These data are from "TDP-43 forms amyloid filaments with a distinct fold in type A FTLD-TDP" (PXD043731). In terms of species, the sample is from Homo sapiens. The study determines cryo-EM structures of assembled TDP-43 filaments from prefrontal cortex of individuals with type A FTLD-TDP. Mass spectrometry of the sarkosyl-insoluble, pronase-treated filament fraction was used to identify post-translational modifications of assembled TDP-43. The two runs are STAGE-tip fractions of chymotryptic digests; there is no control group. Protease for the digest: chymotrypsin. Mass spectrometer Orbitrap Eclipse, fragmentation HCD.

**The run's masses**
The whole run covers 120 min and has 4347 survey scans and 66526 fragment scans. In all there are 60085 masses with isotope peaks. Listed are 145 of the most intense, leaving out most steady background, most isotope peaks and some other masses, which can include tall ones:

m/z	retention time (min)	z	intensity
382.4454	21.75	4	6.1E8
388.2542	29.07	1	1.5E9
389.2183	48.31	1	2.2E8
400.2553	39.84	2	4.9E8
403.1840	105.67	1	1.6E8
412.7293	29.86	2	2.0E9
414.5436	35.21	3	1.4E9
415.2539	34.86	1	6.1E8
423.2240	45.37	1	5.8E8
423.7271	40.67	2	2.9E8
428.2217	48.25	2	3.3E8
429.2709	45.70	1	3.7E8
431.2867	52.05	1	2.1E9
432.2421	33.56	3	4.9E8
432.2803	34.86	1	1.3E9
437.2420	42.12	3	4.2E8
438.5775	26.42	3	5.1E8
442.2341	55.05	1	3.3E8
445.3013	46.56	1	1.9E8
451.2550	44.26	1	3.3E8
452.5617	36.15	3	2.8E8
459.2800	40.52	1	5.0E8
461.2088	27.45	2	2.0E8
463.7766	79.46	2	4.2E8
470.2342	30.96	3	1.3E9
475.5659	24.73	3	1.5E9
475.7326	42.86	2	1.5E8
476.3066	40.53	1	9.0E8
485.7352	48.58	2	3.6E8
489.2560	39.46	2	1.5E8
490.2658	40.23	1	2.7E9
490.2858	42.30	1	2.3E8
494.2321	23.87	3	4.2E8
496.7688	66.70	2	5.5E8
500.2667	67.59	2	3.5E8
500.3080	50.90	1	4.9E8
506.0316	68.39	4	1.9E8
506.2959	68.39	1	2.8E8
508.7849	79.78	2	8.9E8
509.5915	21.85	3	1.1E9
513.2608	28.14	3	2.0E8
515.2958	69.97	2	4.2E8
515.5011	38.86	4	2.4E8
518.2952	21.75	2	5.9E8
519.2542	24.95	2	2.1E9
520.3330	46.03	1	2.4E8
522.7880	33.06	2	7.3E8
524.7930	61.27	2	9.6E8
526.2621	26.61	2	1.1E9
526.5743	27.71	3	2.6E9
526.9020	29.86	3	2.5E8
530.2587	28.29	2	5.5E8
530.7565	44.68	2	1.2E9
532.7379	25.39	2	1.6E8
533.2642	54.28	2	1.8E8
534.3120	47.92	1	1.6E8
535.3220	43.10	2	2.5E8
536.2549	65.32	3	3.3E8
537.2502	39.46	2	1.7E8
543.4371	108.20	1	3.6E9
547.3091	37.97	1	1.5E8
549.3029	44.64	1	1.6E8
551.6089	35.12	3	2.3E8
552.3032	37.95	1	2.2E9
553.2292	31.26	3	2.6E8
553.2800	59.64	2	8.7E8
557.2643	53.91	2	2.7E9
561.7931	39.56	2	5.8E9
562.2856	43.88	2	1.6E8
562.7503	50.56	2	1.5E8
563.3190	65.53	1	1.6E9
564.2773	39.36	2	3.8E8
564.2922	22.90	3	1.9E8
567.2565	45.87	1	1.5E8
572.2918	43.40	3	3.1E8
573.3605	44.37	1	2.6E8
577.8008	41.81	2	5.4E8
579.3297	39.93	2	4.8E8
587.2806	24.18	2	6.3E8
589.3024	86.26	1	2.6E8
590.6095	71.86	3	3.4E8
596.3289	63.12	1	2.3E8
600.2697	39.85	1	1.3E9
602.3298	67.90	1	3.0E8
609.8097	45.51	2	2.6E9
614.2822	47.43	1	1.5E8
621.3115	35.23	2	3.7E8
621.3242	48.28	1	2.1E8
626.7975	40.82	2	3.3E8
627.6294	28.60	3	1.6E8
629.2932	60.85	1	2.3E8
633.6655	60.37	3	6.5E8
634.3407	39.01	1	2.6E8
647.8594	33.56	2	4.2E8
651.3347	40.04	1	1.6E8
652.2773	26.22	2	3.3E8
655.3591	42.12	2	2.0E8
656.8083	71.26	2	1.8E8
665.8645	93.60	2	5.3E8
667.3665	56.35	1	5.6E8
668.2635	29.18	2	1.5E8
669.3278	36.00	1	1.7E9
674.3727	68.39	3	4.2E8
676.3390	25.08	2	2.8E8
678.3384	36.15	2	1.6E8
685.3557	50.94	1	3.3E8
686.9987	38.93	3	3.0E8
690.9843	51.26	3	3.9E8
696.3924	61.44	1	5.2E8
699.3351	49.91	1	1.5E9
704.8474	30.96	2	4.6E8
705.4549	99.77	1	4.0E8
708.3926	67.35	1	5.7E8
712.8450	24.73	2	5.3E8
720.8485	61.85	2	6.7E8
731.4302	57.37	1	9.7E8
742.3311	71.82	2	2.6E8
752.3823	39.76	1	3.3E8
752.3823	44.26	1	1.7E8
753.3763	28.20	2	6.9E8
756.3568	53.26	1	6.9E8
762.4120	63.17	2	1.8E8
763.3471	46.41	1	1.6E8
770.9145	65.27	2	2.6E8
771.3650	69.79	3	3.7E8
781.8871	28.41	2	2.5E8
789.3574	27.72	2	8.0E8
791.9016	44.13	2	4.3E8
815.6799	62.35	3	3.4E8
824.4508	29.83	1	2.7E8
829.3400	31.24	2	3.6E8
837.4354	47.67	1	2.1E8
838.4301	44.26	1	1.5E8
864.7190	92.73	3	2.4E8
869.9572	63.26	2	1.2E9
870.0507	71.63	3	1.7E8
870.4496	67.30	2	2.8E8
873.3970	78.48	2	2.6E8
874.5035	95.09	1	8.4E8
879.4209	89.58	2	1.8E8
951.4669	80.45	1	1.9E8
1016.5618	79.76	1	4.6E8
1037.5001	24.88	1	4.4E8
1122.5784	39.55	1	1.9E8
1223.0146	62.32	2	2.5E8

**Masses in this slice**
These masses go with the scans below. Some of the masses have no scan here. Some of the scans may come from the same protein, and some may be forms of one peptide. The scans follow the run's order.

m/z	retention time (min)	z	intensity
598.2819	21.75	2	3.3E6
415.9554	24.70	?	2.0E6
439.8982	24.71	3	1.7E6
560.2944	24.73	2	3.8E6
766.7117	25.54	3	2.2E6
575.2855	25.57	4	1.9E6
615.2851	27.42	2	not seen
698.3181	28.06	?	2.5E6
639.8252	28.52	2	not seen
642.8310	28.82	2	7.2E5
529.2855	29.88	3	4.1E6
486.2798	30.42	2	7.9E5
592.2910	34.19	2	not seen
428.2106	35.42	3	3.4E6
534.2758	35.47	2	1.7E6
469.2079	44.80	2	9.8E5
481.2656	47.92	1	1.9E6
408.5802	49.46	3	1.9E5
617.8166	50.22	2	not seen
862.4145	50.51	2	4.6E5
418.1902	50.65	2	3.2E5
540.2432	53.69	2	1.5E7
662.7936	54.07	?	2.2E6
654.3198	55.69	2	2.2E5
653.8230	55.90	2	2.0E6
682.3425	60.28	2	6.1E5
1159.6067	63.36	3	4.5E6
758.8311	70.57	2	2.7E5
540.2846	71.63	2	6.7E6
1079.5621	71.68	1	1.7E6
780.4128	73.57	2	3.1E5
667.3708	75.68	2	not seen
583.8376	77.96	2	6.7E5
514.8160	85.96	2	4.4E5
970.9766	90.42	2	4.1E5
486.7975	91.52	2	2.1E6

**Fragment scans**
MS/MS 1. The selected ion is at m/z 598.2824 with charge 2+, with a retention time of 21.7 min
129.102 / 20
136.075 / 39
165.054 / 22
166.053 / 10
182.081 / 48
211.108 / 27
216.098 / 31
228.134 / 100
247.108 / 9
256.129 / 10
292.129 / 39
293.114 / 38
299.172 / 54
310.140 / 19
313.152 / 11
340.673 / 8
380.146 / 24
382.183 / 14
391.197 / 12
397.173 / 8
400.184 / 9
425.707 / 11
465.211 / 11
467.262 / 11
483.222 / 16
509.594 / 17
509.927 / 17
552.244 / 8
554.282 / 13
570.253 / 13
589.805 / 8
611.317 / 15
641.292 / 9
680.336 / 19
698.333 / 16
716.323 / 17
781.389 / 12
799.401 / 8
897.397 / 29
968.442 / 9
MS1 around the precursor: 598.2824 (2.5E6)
What each peak is: {"182.081": "y1", "310.140": "y2", "397.173": "y3", "897.397": "y9", "968.442": "y10", "228.134": "b2", "299.172": "b3", "467.262": "b5", "611.317": "b7", "799.401": "b9", "292.129": "y2-H2O", "293.114": "y2-NH3", "380.146": "y3-NH3", "211.108": "b2-NH3", "680.336": "b8-H2O", "781.389": "b9-H2O", "216.098": "SQ internal", "256.129": "PAS internal", "313.152": "PASG internal", "400.184": "PASGS internal", "136.075": "imm. Y"}
Top candidate: VQAPASGSTSQY
Assignment confidence: 99%
Source protein: Protein KPLCE (KPLCE, Q5T750)

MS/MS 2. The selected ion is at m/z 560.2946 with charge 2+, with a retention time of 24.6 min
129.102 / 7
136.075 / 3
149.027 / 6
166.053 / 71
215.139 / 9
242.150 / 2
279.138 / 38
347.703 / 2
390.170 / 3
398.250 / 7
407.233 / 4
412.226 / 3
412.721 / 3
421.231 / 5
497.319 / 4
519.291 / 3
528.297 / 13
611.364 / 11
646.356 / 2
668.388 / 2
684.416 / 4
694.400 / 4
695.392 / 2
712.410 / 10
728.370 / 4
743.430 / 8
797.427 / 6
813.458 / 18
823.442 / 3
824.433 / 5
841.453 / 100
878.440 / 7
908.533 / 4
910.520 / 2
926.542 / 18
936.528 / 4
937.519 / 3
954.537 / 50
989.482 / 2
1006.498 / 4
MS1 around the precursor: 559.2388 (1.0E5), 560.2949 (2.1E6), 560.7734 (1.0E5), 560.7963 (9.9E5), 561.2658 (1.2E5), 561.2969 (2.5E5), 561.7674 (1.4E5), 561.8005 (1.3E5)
What each peak is: {"166.053": "y1", "279.138": "y2", "878.440": "y7", "1006.498": "y8", "242.150": "b2", "398.250": "b3", "497.319": "b4", "611.364": "b5", "712.410": "b6", "841.453": "b7", "421.231": "b7++", "954.537": "b8", "215.139": "y2-CH4SO", "390.170": "y3-H2O", "694.400": "b6-H2O", "347.703": "b6-H2O++", "823.442": "b7-H2O", "824.433": "b7-NH3", "412.226": "b7-H2O++", "412.721": "b7-NH3++", "936.528": "b8-H2O", "937.519": "b8-NH3", "684.416": "a6", "813.458": "a7", "926.542": "a8", "528.297": "parent-CH4SO++"}
Top candidate: IQRVNTELM(ox)
Assignment confidence: 99%
Source protein: Tripeptidyl-peptidase 1 (TPP1, O14773)

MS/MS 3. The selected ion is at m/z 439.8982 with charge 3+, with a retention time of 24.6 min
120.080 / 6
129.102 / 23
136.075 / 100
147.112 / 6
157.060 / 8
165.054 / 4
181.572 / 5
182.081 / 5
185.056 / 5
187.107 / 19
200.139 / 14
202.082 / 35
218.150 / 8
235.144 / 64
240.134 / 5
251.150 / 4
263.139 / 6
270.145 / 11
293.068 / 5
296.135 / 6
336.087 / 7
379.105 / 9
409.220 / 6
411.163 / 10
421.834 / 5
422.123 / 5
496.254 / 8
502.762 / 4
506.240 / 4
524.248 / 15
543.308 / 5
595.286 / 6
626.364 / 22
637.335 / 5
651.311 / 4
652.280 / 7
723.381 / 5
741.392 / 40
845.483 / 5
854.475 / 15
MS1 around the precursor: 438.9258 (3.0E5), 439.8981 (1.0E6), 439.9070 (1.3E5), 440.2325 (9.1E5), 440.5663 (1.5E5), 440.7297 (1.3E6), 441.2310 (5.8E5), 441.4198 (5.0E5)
What each peak is: {"147.112": "y1", "218.150": "y2", "626.364": "y6", "741.392": "y7", "854.475": "y8", "263.139": "b2", "129.102": "y1-H2O", "200.139": "y2-H2O", "723.381": "y7-H2O", "235.144": "a2", "187.107": "VS internal", "202.082": "SN internal", "251.150": "HI internal", "296.135": "GTH internal", "409.220": "GTHI internal", "411.163": "DGTH internal", "136.075": "imm. Y"}
Top candidate: YVSNIDGTHIAK
Assignment confidence: 99%
Source protein: Glucose-6-phosphate isomerase (GPI, P06744)

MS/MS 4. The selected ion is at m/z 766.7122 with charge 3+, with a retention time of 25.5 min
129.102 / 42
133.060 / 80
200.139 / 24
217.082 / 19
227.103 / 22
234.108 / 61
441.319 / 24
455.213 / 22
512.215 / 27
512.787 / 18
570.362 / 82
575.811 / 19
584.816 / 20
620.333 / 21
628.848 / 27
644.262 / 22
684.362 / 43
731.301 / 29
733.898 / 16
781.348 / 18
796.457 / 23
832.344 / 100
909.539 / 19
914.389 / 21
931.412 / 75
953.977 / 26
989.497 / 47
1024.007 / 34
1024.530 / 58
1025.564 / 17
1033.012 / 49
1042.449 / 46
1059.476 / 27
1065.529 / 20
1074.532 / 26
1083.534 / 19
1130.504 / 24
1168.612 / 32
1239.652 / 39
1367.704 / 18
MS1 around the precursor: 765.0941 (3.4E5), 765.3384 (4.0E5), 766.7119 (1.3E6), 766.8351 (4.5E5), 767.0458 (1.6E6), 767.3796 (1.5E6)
What each peak is: {"133.060": "y1", "234.108": "y2", "644.262": "y6", "731.301": "y7", "832.344": "y8", "931.412": "y9", "1059.476": "y10", "1130.504": "y11", "200.139": "b2", "441.319": "b4", "570.362": "b5", "796.457": "b7", "909.539": "b8", "512.787": "b9++", "1168.612": "b11", "584.816": "b11++", "1239.652": "b12", "620.333": "b12++", "1367.704": "b13", "684.362": "b13++", "733.898": "b14++", "953.977": "b18++", "989.497": "b19++", "1033.012": "b20++", "1083.534": "b21++", "217.082": "y2-NH3", "914.389": "y9-NH3", "1042.449": "y10-NH3", "575.811": "b11-H2O++", "1024.007": "b20-H2O++", "1074.532": "b21-H2O++", "227.103": "EP internal", "455.213": "PELD internal"}
Top candidate: AKKIEPELDGSAQVTSHDASTN
Assignment confidence: 99%
Source protein: Glucose-6-phosphate isomerase (GPI, P06744)

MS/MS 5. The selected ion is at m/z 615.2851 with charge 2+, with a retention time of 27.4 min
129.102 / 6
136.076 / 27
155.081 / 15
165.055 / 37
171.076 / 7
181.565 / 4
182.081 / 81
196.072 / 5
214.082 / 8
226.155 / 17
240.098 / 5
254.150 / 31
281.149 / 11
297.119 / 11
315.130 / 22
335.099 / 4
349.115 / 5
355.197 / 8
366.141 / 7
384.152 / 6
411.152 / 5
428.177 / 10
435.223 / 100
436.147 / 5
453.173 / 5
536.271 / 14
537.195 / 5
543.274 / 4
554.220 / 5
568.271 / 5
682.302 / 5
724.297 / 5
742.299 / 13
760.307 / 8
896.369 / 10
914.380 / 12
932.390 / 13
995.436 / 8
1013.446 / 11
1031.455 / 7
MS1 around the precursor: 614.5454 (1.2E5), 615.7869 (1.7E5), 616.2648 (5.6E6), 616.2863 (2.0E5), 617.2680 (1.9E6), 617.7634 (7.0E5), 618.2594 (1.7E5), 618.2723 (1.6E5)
What each peak is: none
Top candidate: no reliable match

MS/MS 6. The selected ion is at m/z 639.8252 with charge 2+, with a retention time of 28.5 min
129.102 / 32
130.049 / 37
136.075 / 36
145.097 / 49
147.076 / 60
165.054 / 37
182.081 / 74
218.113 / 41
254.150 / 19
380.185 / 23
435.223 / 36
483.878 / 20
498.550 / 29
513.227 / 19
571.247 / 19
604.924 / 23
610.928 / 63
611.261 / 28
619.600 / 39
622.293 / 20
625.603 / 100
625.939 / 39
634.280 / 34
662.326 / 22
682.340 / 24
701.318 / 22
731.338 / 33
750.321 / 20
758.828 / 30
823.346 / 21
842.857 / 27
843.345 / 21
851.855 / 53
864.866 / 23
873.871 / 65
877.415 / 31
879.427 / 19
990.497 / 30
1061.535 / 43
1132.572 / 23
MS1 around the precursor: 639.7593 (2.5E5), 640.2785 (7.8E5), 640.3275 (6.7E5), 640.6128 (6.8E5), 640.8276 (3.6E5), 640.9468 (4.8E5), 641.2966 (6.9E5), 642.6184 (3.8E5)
What each peak is: {"147.076": "y1", "218.113": "y2", "879.427": "y8", "877.415": "b9", "990.497": "b10", "1061.535": "b11", "1132.572": "b12", "130.049": "y1-NH3", "731.338": "b8-NH3", "662.326": "PHNEIA internal"}
Top candidate: SAAGLPHNEIAAQ
Assignment confidence: 90%
Source protein: V-type proton ATPase subunit B, brain isoform (ATP6V1B2, P21281) (or a close relative)

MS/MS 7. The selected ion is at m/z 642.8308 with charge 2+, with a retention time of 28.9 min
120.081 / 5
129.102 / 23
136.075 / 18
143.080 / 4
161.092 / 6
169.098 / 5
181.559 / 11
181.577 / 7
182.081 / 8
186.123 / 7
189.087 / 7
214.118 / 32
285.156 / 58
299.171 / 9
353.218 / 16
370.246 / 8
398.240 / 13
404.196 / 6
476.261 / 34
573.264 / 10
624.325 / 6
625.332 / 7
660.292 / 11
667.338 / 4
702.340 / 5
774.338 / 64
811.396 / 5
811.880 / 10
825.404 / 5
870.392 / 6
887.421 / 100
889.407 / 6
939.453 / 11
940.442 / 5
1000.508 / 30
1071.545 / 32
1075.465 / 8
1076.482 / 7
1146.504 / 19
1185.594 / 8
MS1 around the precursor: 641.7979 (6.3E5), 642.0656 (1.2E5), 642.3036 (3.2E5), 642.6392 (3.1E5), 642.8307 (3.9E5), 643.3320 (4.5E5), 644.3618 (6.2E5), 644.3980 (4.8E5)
What each peak is: {"573.264": "y5", "660.292": "y6", "774.338": "y7", "887.421": "y8", "1000.508": "y9", "1071.545": "y10", "1185.594": "y11", "214.118": "b2", "285.156": "b3", "398.240": "b4", "870.392": "y8-NH3", "186.123": "a2", "370.246": "a4", "299.171": "NAI internal"}
Top candidate: VNAIINSGPRED
Assignment confidence: 99%
Source protein: Small ribosomal subunit protein uS7 (RPS5, P46782)

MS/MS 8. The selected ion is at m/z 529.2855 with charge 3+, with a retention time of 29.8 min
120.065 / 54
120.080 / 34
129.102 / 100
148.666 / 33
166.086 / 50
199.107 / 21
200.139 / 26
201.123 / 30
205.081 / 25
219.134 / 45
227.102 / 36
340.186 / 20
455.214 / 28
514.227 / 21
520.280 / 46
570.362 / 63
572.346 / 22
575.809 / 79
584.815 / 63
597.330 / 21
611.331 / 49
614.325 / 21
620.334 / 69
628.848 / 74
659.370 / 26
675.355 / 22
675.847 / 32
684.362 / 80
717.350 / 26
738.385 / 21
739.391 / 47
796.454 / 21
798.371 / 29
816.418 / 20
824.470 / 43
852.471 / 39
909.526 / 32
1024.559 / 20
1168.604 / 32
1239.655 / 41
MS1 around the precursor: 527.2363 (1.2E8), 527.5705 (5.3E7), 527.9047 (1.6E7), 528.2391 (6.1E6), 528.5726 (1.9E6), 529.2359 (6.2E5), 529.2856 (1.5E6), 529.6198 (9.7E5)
Compared with scan 4, this peptide measures about 712.28 Da lighter. The peaks in common include that scan's b5, b7, b8, b11, b11++, b12, b12++ and b13++. Moved by the same mass: that scan's y8 to 120.065 (y1 here), y9 to 219.134 (y2 here).
What each peak is: {"120.065": "y1", "219.134": "y2", "200.139": "b2", "570.362": "b5", "796.454": "b7", "909.526": "b8", "1024.559": "b9", "1168.604": "b11", "584.815": "b11++", "1239.655": "b12", "620.334": "b12++", "684.362": "b13++", "201.123": "y2-H2O", "575.809": "b11-H2O++", "611.331": "b12-H2O++", "675.355": "b13-H2O++", "675.847": "b13-NH3++", "199.107": "EP-CO internal", "227.102": "EP internal", "340.186": "IEP internal", "455.214": "PELD internal"}
Top candidate: AKKIEPELDGSAQVT
Assignment confidence: 99%
Source protein: Glucose-6-phosphate isomerase (GPI, P06744)

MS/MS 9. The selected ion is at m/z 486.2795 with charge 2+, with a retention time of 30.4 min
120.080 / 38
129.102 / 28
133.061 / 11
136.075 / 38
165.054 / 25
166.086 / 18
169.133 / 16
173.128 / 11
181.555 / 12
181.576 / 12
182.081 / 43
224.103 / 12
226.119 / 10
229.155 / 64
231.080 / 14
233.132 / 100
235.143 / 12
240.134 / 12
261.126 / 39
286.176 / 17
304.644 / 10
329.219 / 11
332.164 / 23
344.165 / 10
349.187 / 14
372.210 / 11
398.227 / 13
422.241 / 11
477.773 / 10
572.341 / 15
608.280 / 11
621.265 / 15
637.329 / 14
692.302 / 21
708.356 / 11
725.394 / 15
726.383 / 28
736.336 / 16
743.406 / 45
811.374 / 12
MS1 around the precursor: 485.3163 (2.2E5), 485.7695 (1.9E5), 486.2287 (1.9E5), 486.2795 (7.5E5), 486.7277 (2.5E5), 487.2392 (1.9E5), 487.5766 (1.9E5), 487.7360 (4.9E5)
What each peak is: {"229.155": "y2", "286.176": "y3", "329.219": "b3", "572.341": "b6", "743.406": "b8", "372.210": "b8++", "725.394": "b8-H2O", "726.383": "b8-NH3"}
Top candidate: KTVSGVNGPL
Assignment confidence: 90%
Source protein: V-type proton ATPase subunit B, brain isoform (ATP6V1B2, P21281)

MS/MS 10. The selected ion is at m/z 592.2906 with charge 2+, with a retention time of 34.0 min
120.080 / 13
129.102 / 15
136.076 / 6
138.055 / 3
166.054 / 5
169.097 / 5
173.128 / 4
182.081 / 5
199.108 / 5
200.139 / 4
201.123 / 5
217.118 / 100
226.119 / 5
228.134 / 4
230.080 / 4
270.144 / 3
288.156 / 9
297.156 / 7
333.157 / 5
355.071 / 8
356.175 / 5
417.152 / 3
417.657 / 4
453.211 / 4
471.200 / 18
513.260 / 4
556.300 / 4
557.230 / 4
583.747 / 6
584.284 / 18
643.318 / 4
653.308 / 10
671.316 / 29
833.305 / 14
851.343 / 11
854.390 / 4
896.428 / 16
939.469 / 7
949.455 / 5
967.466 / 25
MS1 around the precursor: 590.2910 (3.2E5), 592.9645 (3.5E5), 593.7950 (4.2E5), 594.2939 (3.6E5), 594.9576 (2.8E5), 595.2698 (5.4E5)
What each peak is: {"217.118": "y2", "288.156": "y3", "356.175": "b3", "471.200": "b4", "584.284": "b5", "671.316": "b6", "896.428": "b8", "967.466": "b9", "199.108": "y2-H2O", "270.144": "y3-H2O", "653.308": "b6-H2O", "949.455": "b9-H2O", "643.318": "a6", "939.469": "a9", "169.097": "AP internal", "173.128": "IS-CO internal", "201.123": "IS internal", "226.119": "PQ internal", "297.156": "PQA internal", "453.211": "HDIS internal", "120.080": "imm. F"}
Top candidate: AFHDISPQAPT
Assignment confidence: 99%
Source protein: Adenosine 5'-monophosphoramidase HINT1 (HINT1, P49773)

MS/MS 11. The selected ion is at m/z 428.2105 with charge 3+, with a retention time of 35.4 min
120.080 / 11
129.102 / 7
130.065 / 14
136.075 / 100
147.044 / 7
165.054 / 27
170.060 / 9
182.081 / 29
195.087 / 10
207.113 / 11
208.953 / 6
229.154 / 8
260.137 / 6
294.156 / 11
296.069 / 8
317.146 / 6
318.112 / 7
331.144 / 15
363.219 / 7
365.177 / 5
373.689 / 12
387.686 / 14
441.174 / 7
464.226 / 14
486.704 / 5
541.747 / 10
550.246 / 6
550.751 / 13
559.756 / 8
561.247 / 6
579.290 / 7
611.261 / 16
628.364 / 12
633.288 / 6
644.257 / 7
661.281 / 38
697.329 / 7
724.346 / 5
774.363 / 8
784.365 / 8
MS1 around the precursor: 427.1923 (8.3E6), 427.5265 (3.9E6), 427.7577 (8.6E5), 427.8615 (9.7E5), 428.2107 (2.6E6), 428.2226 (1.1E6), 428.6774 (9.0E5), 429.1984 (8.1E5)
What each peak is: {"182.081": "y1", "661.281": "b6", "331.144": "b6++", "774.363": "b7", "387.686": "b7++", "644.257": "b6-NH3", "633.288": "a6", "195.087": "HG internal", "136.075": "imm. Y"}
Top candidate: NTNHGHILVDY
Assignment confidence: 90%
Source protein: Glucose-6-phosphate isomerase (GPI, P06744)

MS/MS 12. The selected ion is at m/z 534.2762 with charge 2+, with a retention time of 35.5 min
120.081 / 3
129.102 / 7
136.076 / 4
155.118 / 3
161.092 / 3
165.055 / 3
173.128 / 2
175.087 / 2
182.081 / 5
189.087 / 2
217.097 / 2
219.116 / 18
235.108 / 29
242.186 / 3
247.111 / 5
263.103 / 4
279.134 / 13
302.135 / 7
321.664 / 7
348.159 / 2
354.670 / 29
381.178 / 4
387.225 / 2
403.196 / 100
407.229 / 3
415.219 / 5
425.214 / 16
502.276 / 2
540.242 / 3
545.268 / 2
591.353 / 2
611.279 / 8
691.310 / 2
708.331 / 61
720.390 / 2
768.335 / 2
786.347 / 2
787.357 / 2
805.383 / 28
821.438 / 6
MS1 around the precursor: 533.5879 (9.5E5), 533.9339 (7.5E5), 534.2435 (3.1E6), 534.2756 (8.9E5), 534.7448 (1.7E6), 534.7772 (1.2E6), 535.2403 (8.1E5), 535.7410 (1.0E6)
What each peak is: {"182.081": "y1", "279.134": "y2", "407.229": "y3", "591.353": "y5", "720.390": "y6", "821.438": "y7", "247.111": "b2", "348.159": "b3", "219.116": "a2", "502.276": "parent-CH4SO++", "136.076": "imm. Y"}
Top candidate: M(ox)VTEALKPY
Assignment confidence: 90%
Source protein: Glucose-6-phosphate isomerase (GPI, P06744)

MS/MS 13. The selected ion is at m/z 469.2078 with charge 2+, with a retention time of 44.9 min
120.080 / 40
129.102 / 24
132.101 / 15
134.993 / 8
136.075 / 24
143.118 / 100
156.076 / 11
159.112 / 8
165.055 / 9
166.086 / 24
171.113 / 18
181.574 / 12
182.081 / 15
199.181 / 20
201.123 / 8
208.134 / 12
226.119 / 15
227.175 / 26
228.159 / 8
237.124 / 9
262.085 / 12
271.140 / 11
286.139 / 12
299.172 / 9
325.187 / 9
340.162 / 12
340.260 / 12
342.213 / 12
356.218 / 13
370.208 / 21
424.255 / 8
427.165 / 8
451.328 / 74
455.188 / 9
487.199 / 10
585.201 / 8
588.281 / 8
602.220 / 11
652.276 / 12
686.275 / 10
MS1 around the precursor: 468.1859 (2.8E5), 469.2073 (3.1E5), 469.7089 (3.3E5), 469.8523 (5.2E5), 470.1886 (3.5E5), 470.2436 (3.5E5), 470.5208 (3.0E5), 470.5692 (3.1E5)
What each peak is: {"166.086": "y1", "427.165": "y3", "652.276": "y5", "171.113": "b2", "286.139": "b3", "588.281": "y5-CH4SO", "143.118": "a2", "340.162": "PQN internal", "455.188": "DPQN internal", "487.199": "PQNM(ox) internal", "120.080": "imm. F"}
Top candidate: GIDPQNM(ox)F
Assignment confidence: 45%
Competing matches: none of these - 55%
Source protein: Glucose-6-phosphate isomerase (GPI, P06744), if the peptide is right

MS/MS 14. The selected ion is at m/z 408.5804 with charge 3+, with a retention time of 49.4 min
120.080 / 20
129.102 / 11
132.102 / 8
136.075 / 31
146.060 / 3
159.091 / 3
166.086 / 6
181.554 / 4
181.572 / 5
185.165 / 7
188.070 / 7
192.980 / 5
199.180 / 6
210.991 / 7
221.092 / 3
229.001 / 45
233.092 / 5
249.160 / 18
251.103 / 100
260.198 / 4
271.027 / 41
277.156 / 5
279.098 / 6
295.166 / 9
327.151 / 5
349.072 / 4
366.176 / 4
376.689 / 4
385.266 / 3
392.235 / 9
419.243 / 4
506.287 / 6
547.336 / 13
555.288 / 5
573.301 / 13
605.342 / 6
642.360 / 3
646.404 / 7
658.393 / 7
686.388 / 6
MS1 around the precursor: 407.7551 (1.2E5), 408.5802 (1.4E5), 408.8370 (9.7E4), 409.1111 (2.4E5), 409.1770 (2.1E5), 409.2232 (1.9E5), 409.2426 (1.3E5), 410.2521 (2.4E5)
What each peak is: {"419.243": "y3", "547.336": "y4", "646.404": "y5", "392.235": "y6++", "506.287": "y8++", "185.165": "a2", "120.080": "imm. F"}
Top candidate: VILDHVKFPR
Assignment confidence: 90%
Source protein: V-type proton ATPase subunit B, brain isoform (ATP6V1B2, P21281)

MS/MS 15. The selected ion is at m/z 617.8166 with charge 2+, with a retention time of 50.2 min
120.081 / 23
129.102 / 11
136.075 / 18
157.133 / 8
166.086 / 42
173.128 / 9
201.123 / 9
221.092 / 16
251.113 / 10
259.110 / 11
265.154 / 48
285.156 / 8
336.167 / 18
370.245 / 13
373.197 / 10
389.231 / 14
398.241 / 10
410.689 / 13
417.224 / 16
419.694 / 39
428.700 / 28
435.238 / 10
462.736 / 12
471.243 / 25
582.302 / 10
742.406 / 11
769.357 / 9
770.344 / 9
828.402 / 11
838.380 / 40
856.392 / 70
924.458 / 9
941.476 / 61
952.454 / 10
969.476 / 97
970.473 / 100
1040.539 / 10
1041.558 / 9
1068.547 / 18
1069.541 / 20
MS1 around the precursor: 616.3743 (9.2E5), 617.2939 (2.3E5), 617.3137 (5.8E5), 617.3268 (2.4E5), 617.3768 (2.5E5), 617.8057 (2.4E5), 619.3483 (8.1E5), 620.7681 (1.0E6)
What each peak is: {"166.086": "y1", "265.154": "y2", "769.357": "b7", "856.392": "b8", "428.700": "b8++", "969.476": "b9", "1068.547": "b10", "838.380": "b8-H2O", "419.694": "b8-H2O++", "952.454": "b9-NH3", "828.402": "a8", "941.476": "a9", "173.128": "SI-CO internal", "201.123": "SI internal", "120.081": "imm. F", "970.473": "b9 isotope"}
Top candidate: EGNRPTNSIVF with an M+1 precursor
Assignment confidence: 90%
Source protein: Glucose-6-phosphate isomerase (GPI, P06744)

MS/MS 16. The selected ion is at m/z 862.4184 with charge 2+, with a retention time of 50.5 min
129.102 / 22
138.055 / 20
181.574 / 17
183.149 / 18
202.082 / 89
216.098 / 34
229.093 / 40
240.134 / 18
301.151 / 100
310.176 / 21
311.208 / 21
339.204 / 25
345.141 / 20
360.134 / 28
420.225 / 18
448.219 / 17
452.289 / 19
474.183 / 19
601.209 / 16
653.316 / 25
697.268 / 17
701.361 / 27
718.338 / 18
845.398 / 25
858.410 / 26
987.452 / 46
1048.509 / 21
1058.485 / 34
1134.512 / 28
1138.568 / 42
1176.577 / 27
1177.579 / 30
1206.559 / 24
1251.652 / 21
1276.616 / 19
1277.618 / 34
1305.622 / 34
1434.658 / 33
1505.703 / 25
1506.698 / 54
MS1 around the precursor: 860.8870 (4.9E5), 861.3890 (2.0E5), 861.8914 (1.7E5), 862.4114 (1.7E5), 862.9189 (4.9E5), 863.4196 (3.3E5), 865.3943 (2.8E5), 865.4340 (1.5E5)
What each peak is: {"1276.616": "y11", "202.082": "b2", "301.151": "b3", "448.219": "b4", "1176.577": "b10", "1305.622": "b11", "653.316": "b11++", "1434.658": "b12", "1505.703": "b13", "420.225": "a4", "1177.579": "b10 isotope"}
Top candidate: SNVFPRPSYQEEAVT
Assignment confidence: 99%
Source protein: Tripeptidyl-peptidase 1 (TPP1, O14773)

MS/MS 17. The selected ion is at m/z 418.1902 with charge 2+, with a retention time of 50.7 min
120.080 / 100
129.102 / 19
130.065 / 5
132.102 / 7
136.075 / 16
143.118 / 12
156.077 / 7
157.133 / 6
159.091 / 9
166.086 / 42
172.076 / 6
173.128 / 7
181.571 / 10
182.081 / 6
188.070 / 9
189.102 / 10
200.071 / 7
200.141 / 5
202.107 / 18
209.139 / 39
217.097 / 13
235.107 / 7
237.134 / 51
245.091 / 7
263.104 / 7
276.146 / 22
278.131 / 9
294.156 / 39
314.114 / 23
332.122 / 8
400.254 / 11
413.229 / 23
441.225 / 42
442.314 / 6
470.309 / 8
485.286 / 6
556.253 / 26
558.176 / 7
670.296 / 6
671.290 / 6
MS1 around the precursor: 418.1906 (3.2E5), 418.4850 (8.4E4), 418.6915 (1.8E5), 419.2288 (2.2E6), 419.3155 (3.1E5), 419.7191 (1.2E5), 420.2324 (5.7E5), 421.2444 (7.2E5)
What each peak is: {"166.086": "y1", "237.134": "b2", "294.156": "b3", "441.225": "b4", "556.253": "b5", "670.296": "b6", "263.104": "y2-NH3", "276.146": "b3-H2O", "209.139": "a2", "413.229": "a4", "120.080": "imm. F"}
Top candidate: HVGFDNF
Assignment confidence: 98%
Source protein: Glucose-6-phosphate isomerase (GPI, P06744)

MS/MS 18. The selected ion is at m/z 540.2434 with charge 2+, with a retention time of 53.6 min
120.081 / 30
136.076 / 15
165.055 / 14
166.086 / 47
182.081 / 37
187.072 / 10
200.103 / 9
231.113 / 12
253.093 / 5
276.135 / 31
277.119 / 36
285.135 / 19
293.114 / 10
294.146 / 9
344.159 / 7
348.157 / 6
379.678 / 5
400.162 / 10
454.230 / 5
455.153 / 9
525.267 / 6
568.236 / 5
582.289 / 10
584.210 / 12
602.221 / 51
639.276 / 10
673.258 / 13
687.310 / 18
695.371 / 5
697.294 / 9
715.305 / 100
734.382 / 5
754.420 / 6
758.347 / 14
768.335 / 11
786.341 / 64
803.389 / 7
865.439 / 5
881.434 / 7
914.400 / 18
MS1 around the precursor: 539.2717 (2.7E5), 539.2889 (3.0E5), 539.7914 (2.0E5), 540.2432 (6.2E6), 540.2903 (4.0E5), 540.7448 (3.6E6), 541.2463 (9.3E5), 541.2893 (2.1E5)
What each peak is: {"166.086": "y1", "294.146": "y2", "285.135": "b2", "400.162": "b3", "602.221": "b5", "715.305": "b6", "786.341": "b7", "914.400": "b8", "276.135": "y2-H2O", "277.119": "y2-NH3", "348.157": "y3-NH3", "584.210": "b5-H2O", "697.294": "b6-H2O", "768.335": "b7-H2O", "687.310": "a6", "758.347": "a7", "200.103": "AQ internal", "253.093": "HD internal", "455.153": "HDSD internal", "120.081": "imm. F"}
Top candidate: FHDSDLAQF
Assignment confidence: 98%
Source protein: Tripeptidyl-peptidase 1 (TPP1, O14773)

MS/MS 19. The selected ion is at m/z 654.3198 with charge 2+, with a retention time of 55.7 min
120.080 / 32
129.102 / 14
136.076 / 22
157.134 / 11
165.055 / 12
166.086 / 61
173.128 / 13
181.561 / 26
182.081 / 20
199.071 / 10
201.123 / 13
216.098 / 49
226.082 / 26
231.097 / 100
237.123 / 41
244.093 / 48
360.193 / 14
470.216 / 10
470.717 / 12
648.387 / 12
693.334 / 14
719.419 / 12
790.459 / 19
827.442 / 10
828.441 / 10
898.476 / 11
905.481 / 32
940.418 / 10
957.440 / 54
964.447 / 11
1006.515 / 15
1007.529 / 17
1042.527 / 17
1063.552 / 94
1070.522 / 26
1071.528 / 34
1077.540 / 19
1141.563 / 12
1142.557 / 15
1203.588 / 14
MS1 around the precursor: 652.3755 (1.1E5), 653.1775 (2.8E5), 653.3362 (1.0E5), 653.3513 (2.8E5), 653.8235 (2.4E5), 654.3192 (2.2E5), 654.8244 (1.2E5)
What each peak is: {"166.086": "y1", "237.123": "y2", "648.387": "y6", "719.419": "y7", "790.459": "y8", "905.481": "y9", "1063.552": "y11", "244.093": "b2", "957.440": "b10", "1070.522": "b11", "1141.563": "b12", "226.082": "b2-H2O", "940.418": "b10-NH3", "470.216": "b10-H2O++", "216.098": "a2", "1042.527": "a11", "120.080": "imm. F", "470.717": "b10-H2O++ isotope", "1071.528": "b11 isotope", "1142.557": "b12 isotope"}
Top candidate: NEGTDAARAAIAF with an M+1 precursor
Assignment confidence: 90%
Source protein: Synaptogyrin-1 (SYNGR1, O43759)

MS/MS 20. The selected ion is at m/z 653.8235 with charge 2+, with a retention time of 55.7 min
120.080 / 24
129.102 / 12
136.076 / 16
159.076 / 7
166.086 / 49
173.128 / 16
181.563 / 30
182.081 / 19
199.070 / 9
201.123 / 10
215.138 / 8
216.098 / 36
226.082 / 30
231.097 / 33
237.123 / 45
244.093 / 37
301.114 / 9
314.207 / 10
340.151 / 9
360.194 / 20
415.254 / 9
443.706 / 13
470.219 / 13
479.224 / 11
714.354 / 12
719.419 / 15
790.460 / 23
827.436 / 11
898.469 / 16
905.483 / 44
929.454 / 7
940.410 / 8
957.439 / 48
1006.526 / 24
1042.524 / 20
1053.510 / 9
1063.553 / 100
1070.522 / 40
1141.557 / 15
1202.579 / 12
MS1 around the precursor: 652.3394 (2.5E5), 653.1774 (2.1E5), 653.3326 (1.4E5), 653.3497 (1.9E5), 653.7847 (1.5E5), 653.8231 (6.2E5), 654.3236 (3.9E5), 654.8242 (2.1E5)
What each peak is: {"166.086": "y1", "237.123": "y2", "719.419": "y7", "790.460": "y8", "905.483": "y9", "1006.526": "y10", "1063.553": "y11", "244.093": "b2", "301.114": "b3", "443.706": "b9++", "957.439": "b10", "479.224": "b10++", "1070.522": "b11", "1141.557": "b12", "226.082": "b2-H2O", "940.410": "b10-NH3", "470.219": "b10-H2O++", "216.098": "a2", "1042.524": "a11", "159.076": "GT internal", "120.080": "imm. F"}
Top candidate: NEGTDAARAAIAF
Assignment confidence: 99%
Source protein: Synaptogyrin-1 (SYNGR1, O43759)

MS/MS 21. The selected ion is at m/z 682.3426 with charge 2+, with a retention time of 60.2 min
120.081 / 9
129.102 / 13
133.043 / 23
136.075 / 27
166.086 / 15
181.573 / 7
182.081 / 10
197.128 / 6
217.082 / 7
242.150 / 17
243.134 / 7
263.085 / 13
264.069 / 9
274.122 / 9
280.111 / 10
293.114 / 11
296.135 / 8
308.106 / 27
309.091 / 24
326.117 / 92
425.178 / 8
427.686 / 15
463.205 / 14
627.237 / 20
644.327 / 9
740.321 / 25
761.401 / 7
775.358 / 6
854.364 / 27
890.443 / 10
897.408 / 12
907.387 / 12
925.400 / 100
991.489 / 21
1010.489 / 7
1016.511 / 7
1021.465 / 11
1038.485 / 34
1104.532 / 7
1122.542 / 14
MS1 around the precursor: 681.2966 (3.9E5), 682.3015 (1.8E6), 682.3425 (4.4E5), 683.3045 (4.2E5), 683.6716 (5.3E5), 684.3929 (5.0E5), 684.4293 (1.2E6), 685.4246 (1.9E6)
What each peak is: {"761.401": "y7", "890.443": "y8", "991.489": "y9", "1122.542": "y10", "242.150": "b3", "1016.511": "b10", "243.134": "y2-H2O", "1104.532": "y10-H2O"}
Top candidate: GAIMTEADKVSEL
Assignment confidence: 90%
Source protein: Protein kinase C and casein kinase substrate in neurons protein 1 (PACSIN1, Q9BY11)

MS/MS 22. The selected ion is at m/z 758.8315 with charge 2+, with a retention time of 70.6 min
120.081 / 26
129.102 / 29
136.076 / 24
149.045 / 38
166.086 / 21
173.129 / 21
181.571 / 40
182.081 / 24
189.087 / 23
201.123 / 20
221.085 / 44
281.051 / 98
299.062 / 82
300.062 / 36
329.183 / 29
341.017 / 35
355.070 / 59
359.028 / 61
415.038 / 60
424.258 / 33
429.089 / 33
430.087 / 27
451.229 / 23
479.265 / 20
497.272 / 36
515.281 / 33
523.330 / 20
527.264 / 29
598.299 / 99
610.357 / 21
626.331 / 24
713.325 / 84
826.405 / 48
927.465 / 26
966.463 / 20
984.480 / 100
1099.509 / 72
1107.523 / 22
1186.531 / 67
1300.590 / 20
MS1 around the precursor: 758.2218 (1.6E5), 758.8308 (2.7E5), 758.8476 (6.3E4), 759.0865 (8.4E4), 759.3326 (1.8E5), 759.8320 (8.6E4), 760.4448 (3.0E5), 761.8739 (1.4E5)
What each peak is: {"166.086": "y1", "451.229": "y3", "598.299": "y4", "713.325": "y5", "826.405": "y6", "927.465": "y7", "984.480": "y8", "1099.509": "y9", "1186.531": "y10", "1300.590": "y11", "966.463": "y8-H2O", "189.087": "a2", "120.081": "imm. F"}
Top candidate: DTNSDGTIDFREF
Assignment confidence: 99%
Source protein: Neuron-specific calcium-binding protein hippocalcin (HPCA, P84074)

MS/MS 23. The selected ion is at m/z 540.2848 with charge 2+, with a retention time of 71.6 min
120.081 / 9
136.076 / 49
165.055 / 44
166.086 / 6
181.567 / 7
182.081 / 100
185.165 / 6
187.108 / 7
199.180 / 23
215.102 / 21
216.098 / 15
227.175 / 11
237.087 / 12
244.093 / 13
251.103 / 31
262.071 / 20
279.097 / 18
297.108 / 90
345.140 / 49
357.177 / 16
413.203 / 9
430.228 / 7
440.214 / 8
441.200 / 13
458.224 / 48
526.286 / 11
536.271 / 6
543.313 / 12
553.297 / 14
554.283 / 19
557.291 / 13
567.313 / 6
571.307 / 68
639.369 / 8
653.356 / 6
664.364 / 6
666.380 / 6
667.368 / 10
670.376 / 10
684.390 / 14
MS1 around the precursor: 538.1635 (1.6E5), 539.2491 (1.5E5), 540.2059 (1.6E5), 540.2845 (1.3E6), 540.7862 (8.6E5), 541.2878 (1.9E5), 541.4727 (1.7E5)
What each peak is: {"182.081": "y1", "297.108": "y2", "227.175": "b2", "571.307": "b5", "684.390": "b6", "279.097": "y2-H2O", "553.297": "b5-H2O", "554.283": "b5-NH3", "666.380": "b6-H2O", "667.368": "b6-NH3", "199.180": "a2", "543.313": "a5", "187.108": "VD-CO internal", "215.102": "VD internal", "216.098": "TN internal", "244.093": "NE internal", "345.140": "TNE internal", "357.177": "NEI internal", "458.224": "ITNE internal", "136.076": "imm. Y"}
Top candidate: LITNEIVDY
Assignment confidence: 99%
Source protein: Tripeptidyl-peptidase 1 (TPP1, O14773)

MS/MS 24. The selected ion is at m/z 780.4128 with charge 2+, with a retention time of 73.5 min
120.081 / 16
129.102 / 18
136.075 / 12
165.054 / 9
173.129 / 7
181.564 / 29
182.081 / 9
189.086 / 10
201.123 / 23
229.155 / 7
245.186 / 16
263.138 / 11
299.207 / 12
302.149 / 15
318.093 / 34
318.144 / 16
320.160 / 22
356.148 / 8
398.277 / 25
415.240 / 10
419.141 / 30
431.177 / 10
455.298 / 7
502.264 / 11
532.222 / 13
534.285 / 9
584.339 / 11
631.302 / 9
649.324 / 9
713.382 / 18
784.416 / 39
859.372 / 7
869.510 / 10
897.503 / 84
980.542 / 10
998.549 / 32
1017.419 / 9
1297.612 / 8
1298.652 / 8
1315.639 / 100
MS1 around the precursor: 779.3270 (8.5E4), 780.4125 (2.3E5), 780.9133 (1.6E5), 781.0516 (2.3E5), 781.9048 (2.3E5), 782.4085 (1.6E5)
What each peak is: {"245.186": "y2", "299.207": "b3", "398.277": "b4", "455.298": "b5", "584.339": "b6", "713.382": "b7", "784.416": "b8", "897.503": "b9", "998.549": "b10", "1315.639": "b13", "980.542": "b10-H2O", "534.285": "b11-H2O++", "649.324": "b13-H2O++", "869.510": "a9", "189.086": "TS internal", "318.093": "SDD internal", "419.141": "TSDD internal", "431.177": "SDDL internal"}
Top candidate: KAVVGEEALTSDDLL
Assignment confidence: 99%
Source protein: V-type proton ATPase subunit B, brain isoform (ATP6V1B2, P21281)

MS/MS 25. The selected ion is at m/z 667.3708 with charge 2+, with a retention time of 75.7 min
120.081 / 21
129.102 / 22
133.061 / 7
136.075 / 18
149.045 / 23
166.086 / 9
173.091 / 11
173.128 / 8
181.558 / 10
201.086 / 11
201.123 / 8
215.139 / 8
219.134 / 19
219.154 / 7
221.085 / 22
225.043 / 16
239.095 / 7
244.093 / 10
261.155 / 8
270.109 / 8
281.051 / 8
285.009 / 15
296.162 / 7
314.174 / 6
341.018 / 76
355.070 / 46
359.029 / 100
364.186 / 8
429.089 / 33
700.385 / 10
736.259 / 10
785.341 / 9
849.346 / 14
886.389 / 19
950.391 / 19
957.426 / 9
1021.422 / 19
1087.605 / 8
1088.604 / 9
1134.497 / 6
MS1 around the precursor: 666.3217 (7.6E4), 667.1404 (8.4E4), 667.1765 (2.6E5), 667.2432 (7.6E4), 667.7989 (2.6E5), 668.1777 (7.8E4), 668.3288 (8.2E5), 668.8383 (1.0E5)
What each peak is: none
Top candidate: unknown

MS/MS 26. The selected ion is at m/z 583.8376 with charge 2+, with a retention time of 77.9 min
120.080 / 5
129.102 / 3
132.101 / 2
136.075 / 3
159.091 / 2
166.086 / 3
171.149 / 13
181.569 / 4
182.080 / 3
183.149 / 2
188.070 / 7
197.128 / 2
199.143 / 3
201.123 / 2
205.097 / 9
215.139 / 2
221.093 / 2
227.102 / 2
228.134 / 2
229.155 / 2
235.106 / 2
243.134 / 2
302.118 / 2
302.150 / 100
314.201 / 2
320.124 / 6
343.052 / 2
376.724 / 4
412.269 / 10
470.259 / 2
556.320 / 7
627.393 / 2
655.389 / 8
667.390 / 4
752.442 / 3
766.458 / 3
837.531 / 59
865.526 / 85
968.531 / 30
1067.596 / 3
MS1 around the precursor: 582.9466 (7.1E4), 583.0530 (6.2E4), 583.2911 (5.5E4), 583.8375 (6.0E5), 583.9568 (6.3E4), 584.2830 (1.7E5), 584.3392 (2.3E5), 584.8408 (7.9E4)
What each peak is: {"205.097": "y1", "302.150": "y2", "968.531": "y8", "1067.596": "y9", "199.143": "b2", "556.320": "b5", "655.389": "b6", "752.442": "b7", "376.724": "b7++", "865.526": "b8", "171.149": "a2", "627.393": "a6", "837.531": "a8", "197.128": "VP internal", "159.091": "imm. W"}
Top candidate: VVSNRVPIPW
Assignment confidence: 99%
Source protein: Tripeptidyl-peptidase 1 (TPP1, O14773)

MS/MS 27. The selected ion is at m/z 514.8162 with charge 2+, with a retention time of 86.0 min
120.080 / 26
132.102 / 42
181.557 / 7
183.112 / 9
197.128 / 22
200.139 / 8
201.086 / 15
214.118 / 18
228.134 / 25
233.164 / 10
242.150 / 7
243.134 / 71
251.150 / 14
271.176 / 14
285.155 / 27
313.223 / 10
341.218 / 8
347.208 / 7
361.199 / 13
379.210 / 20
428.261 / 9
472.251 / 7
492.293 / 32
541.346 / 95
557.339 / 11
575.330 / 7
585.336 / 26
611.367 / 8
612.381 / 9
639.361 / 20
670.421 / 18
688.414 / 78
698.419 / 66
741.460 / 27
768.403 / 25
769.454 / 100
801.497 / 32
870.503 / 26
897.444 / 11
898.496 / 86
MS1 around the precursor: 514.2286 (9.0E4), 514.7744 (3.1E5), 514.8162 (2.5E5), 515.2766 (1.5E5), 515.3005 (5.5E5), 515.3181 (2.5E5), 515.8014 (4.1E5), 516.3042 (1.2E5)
What each peak is: {"132.102": "y1", "541.346": "y5", "271.176": "y5++", "688.414": "y6", "801.497": "y7", "228.134": "b3", "341.218": "b4", "585.336": "b6", "200.139": "a3", "313.223": "a4", "120.080": "imm. F"}
Top candidate: AGVIFPVGRL
Assignment confidence: 99%
Source protein: Core histone macro-H2A.2 (MACROH2A2, Q9P0M6)

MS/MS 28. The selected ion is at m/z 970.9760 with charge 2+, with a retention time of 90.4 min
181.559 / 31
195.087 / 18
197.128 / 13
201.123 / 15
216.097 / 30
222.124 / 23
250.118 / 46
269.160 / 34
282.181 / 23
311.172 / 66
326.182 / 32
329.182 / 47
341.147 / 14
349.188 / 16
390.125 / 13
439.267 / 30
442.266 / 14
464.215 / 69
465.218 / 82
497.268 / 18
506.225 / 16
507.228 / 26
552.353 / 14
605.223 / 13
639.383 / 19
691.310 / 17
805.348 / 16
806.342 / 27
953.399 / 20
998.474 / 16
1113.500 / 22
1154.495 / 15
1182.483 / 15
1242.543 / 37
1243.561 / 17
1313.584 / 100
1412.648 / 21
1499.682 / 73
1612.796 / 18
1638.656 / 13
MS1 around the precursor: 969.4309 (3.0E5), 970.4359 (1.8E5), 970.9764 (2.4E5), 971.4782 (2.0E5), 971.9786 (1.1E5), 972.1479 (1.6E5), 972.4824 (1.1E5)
What each peak is: {"269.160": "y2", "326.182": "y3", "439.267": "y4", "552.353": "y5", "639.383": "y6", "998.474": "y9", "1113.500": "y10", "1242.543": "y11", "1313.584": "y12", "1412.648": "y13", "1499.682": "y14", "201.123": "b2", "329.182": "b3", "442.266": "b4", "311.172": "b3-H2O", "195.087": "GH internal", "216.097": "SQ internal"}
Top candidate: ISQISVAEDDDESLLGHL
Assignment confidence: 99%
Source protein: Adenosine 5'-monophosphoramidase HINT1 (HINT1, P49773)

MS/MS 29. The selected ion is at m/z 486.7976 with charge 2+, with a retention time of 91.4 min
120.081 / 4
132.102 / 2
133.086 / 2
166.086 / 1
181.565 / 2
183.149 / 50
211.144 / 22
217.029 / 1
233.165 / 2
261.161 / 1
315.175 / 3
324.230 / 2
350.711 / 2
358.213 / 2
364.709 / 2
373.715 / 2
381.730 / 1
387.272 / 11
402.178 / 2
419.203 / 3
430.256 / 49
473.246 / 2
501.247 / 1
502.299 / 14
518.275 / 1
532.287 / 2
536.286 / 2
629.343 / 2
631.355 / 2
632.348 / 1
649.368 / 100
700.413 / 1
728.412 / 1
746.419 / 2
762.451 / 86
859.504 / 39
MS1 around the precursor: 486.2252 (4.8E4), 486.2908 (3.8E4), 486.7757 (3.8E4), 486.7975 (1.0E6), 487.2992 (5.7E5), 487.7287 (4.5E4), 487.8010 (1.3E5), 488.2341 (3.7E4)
What each peak is: {"132.102": "y1", "387.272": "y3", "502.299": "y4", "649.368": "y5", "762.451": "y6", "381.730": "y6++", "859.504": "y7", "430.256": "y7++", "211.144": "b2", "324.230": "b3", "631.355": "y5-H2O", "183.149": "a2", "233.165": "LF-CO internal", "261.161": "LF internal", "358.213": "PLF internal", "419.203": "FDR internal", "518.275": "FDRV internal", "532.287": "LFDR internal", "629.343": "PLFDR internal", "728.412": "PLFDRV internal", "120.081": "imm. F"}
Top candidate: LPLFDRVL
Assignment confidence: 99%
Source protein: 10 kDa heat shock protein, mitochondrial (HSPE1, P61604)

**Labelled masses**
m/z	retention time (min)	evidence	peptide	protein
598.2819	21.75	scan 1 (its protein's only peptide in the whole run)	VQAPASGSTSQY	KPLCE (rests on one peptide)
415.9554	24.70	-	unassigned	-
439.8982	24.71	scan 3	YVSNIDGTHIAK	GPI
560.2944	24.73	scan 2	IQRVNTELM(ox)	TPP1
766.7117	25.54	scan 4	AKKIEPELDGSAQVTSHDASTN	GPI
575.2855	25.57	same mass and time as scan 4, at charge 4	AKKIEPELDGSAQVTSHDASTN	GPI
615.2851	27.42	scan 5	unassigned	-
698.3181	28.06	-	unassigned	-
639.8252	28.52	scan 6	SAAGLPHNEIAAQ	ATP6V1B2 (or a close relative)
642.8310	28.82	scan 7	VNAIINSGPRED	RPS5
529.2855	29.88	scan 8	AKKIEPELDGSAQVT	GPI
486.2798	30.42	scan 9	KTVSGVNGPL	ATP6V1B2
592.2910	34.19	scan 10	AFHDISPQAPT	HINT1
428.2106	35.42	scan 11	NTNHGHILVDY	GPI
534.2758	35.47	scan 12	M(ox)VTEALKPY	GPI
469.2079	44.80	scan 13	GIDPQNM(ox)F (only a guess)	GPI, if the peptide is right
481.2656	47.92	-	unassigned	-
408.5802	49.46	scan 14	VILDHVKFPR	ATP6V1B2
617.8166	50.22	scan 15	EGNRPTNSIVF with an M+1 precursor	GPI
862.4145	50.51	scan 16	SNVFPRPSYQEEAVT	TPP1
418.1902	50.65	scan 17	HVGFDNF	GPI
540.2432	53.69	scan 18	FHDSDLAQF	TPP1
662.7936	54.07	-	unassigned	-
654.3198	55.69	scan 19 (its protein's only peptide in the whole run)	NEGTDAARAAIAF with an M+1 precursor	SYNGR1 (rests on one peptide)
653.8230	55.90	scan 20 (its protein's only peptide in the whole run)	NEGTDAARAAIAF	SYNGR1 (rests on one peptide)
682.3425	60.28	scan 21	GAIMTEADKVSEL	PACSIN1
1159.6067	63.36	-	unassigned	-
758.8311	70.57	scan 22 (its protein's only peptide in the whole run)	DTNSDGTIDFREF	HPCA (rests on one peptide)
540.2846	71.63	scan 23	LITNEIVDY	TPP1
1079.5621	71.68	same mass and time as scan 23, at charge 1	LITNEIVDY	TPP1
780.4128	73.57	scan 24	KAVVGEEALTSDDLL	ATP6V1B2
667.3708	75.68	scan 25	unassigned	-
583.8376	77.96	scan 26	VVSNRVPIPW	TPP1
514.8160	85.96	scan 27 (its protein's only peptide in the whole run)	AGVIFPVGRL	MACROH2A2 (rests on one peptide)
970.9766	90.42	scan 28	ISQISVAEDDDESLLGHL	HINT1
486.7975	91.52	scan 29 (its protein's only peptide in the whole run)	LPLFDRVL	HSPE1 (rests on one peptide)

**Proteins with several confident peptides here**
- Scans 2, 16, 18, 23 and 26: 5 peptides of Tripeptidyl-peptidase 1 (TPP1, O14773). These scans cover residues 235-243, 337-345, 398-406, 413-427 and 461-470 of its 563 residues.
- Scans 3, 4, 8, 11, 12, 15 and 17: 7 peptides of Glucose-6-phosphate isomerase (GPI, P06744). These scans cover residues 45-55, 166-174, 183-194, 287-293, 469-479 and 522-543 of its 558 residues. Scan 13 may belong here too.
- Scans 6, 9, 14 and 24: 4 peptides of V-type proton ATPase subunit B, brain isoform (ATP6V1B2, P21281). These scans cover residues 48-67, 193-205 and 436-450 of its 511 residues. 1 of the peptides could also come from a close relative.
- Scans 10 and 28: 2 peptides of Adenosine 5'-monophosphoramidase HINT1 (HINT1, P49773). These scans cover residues 40-50 and 60-77 of its 126 residues.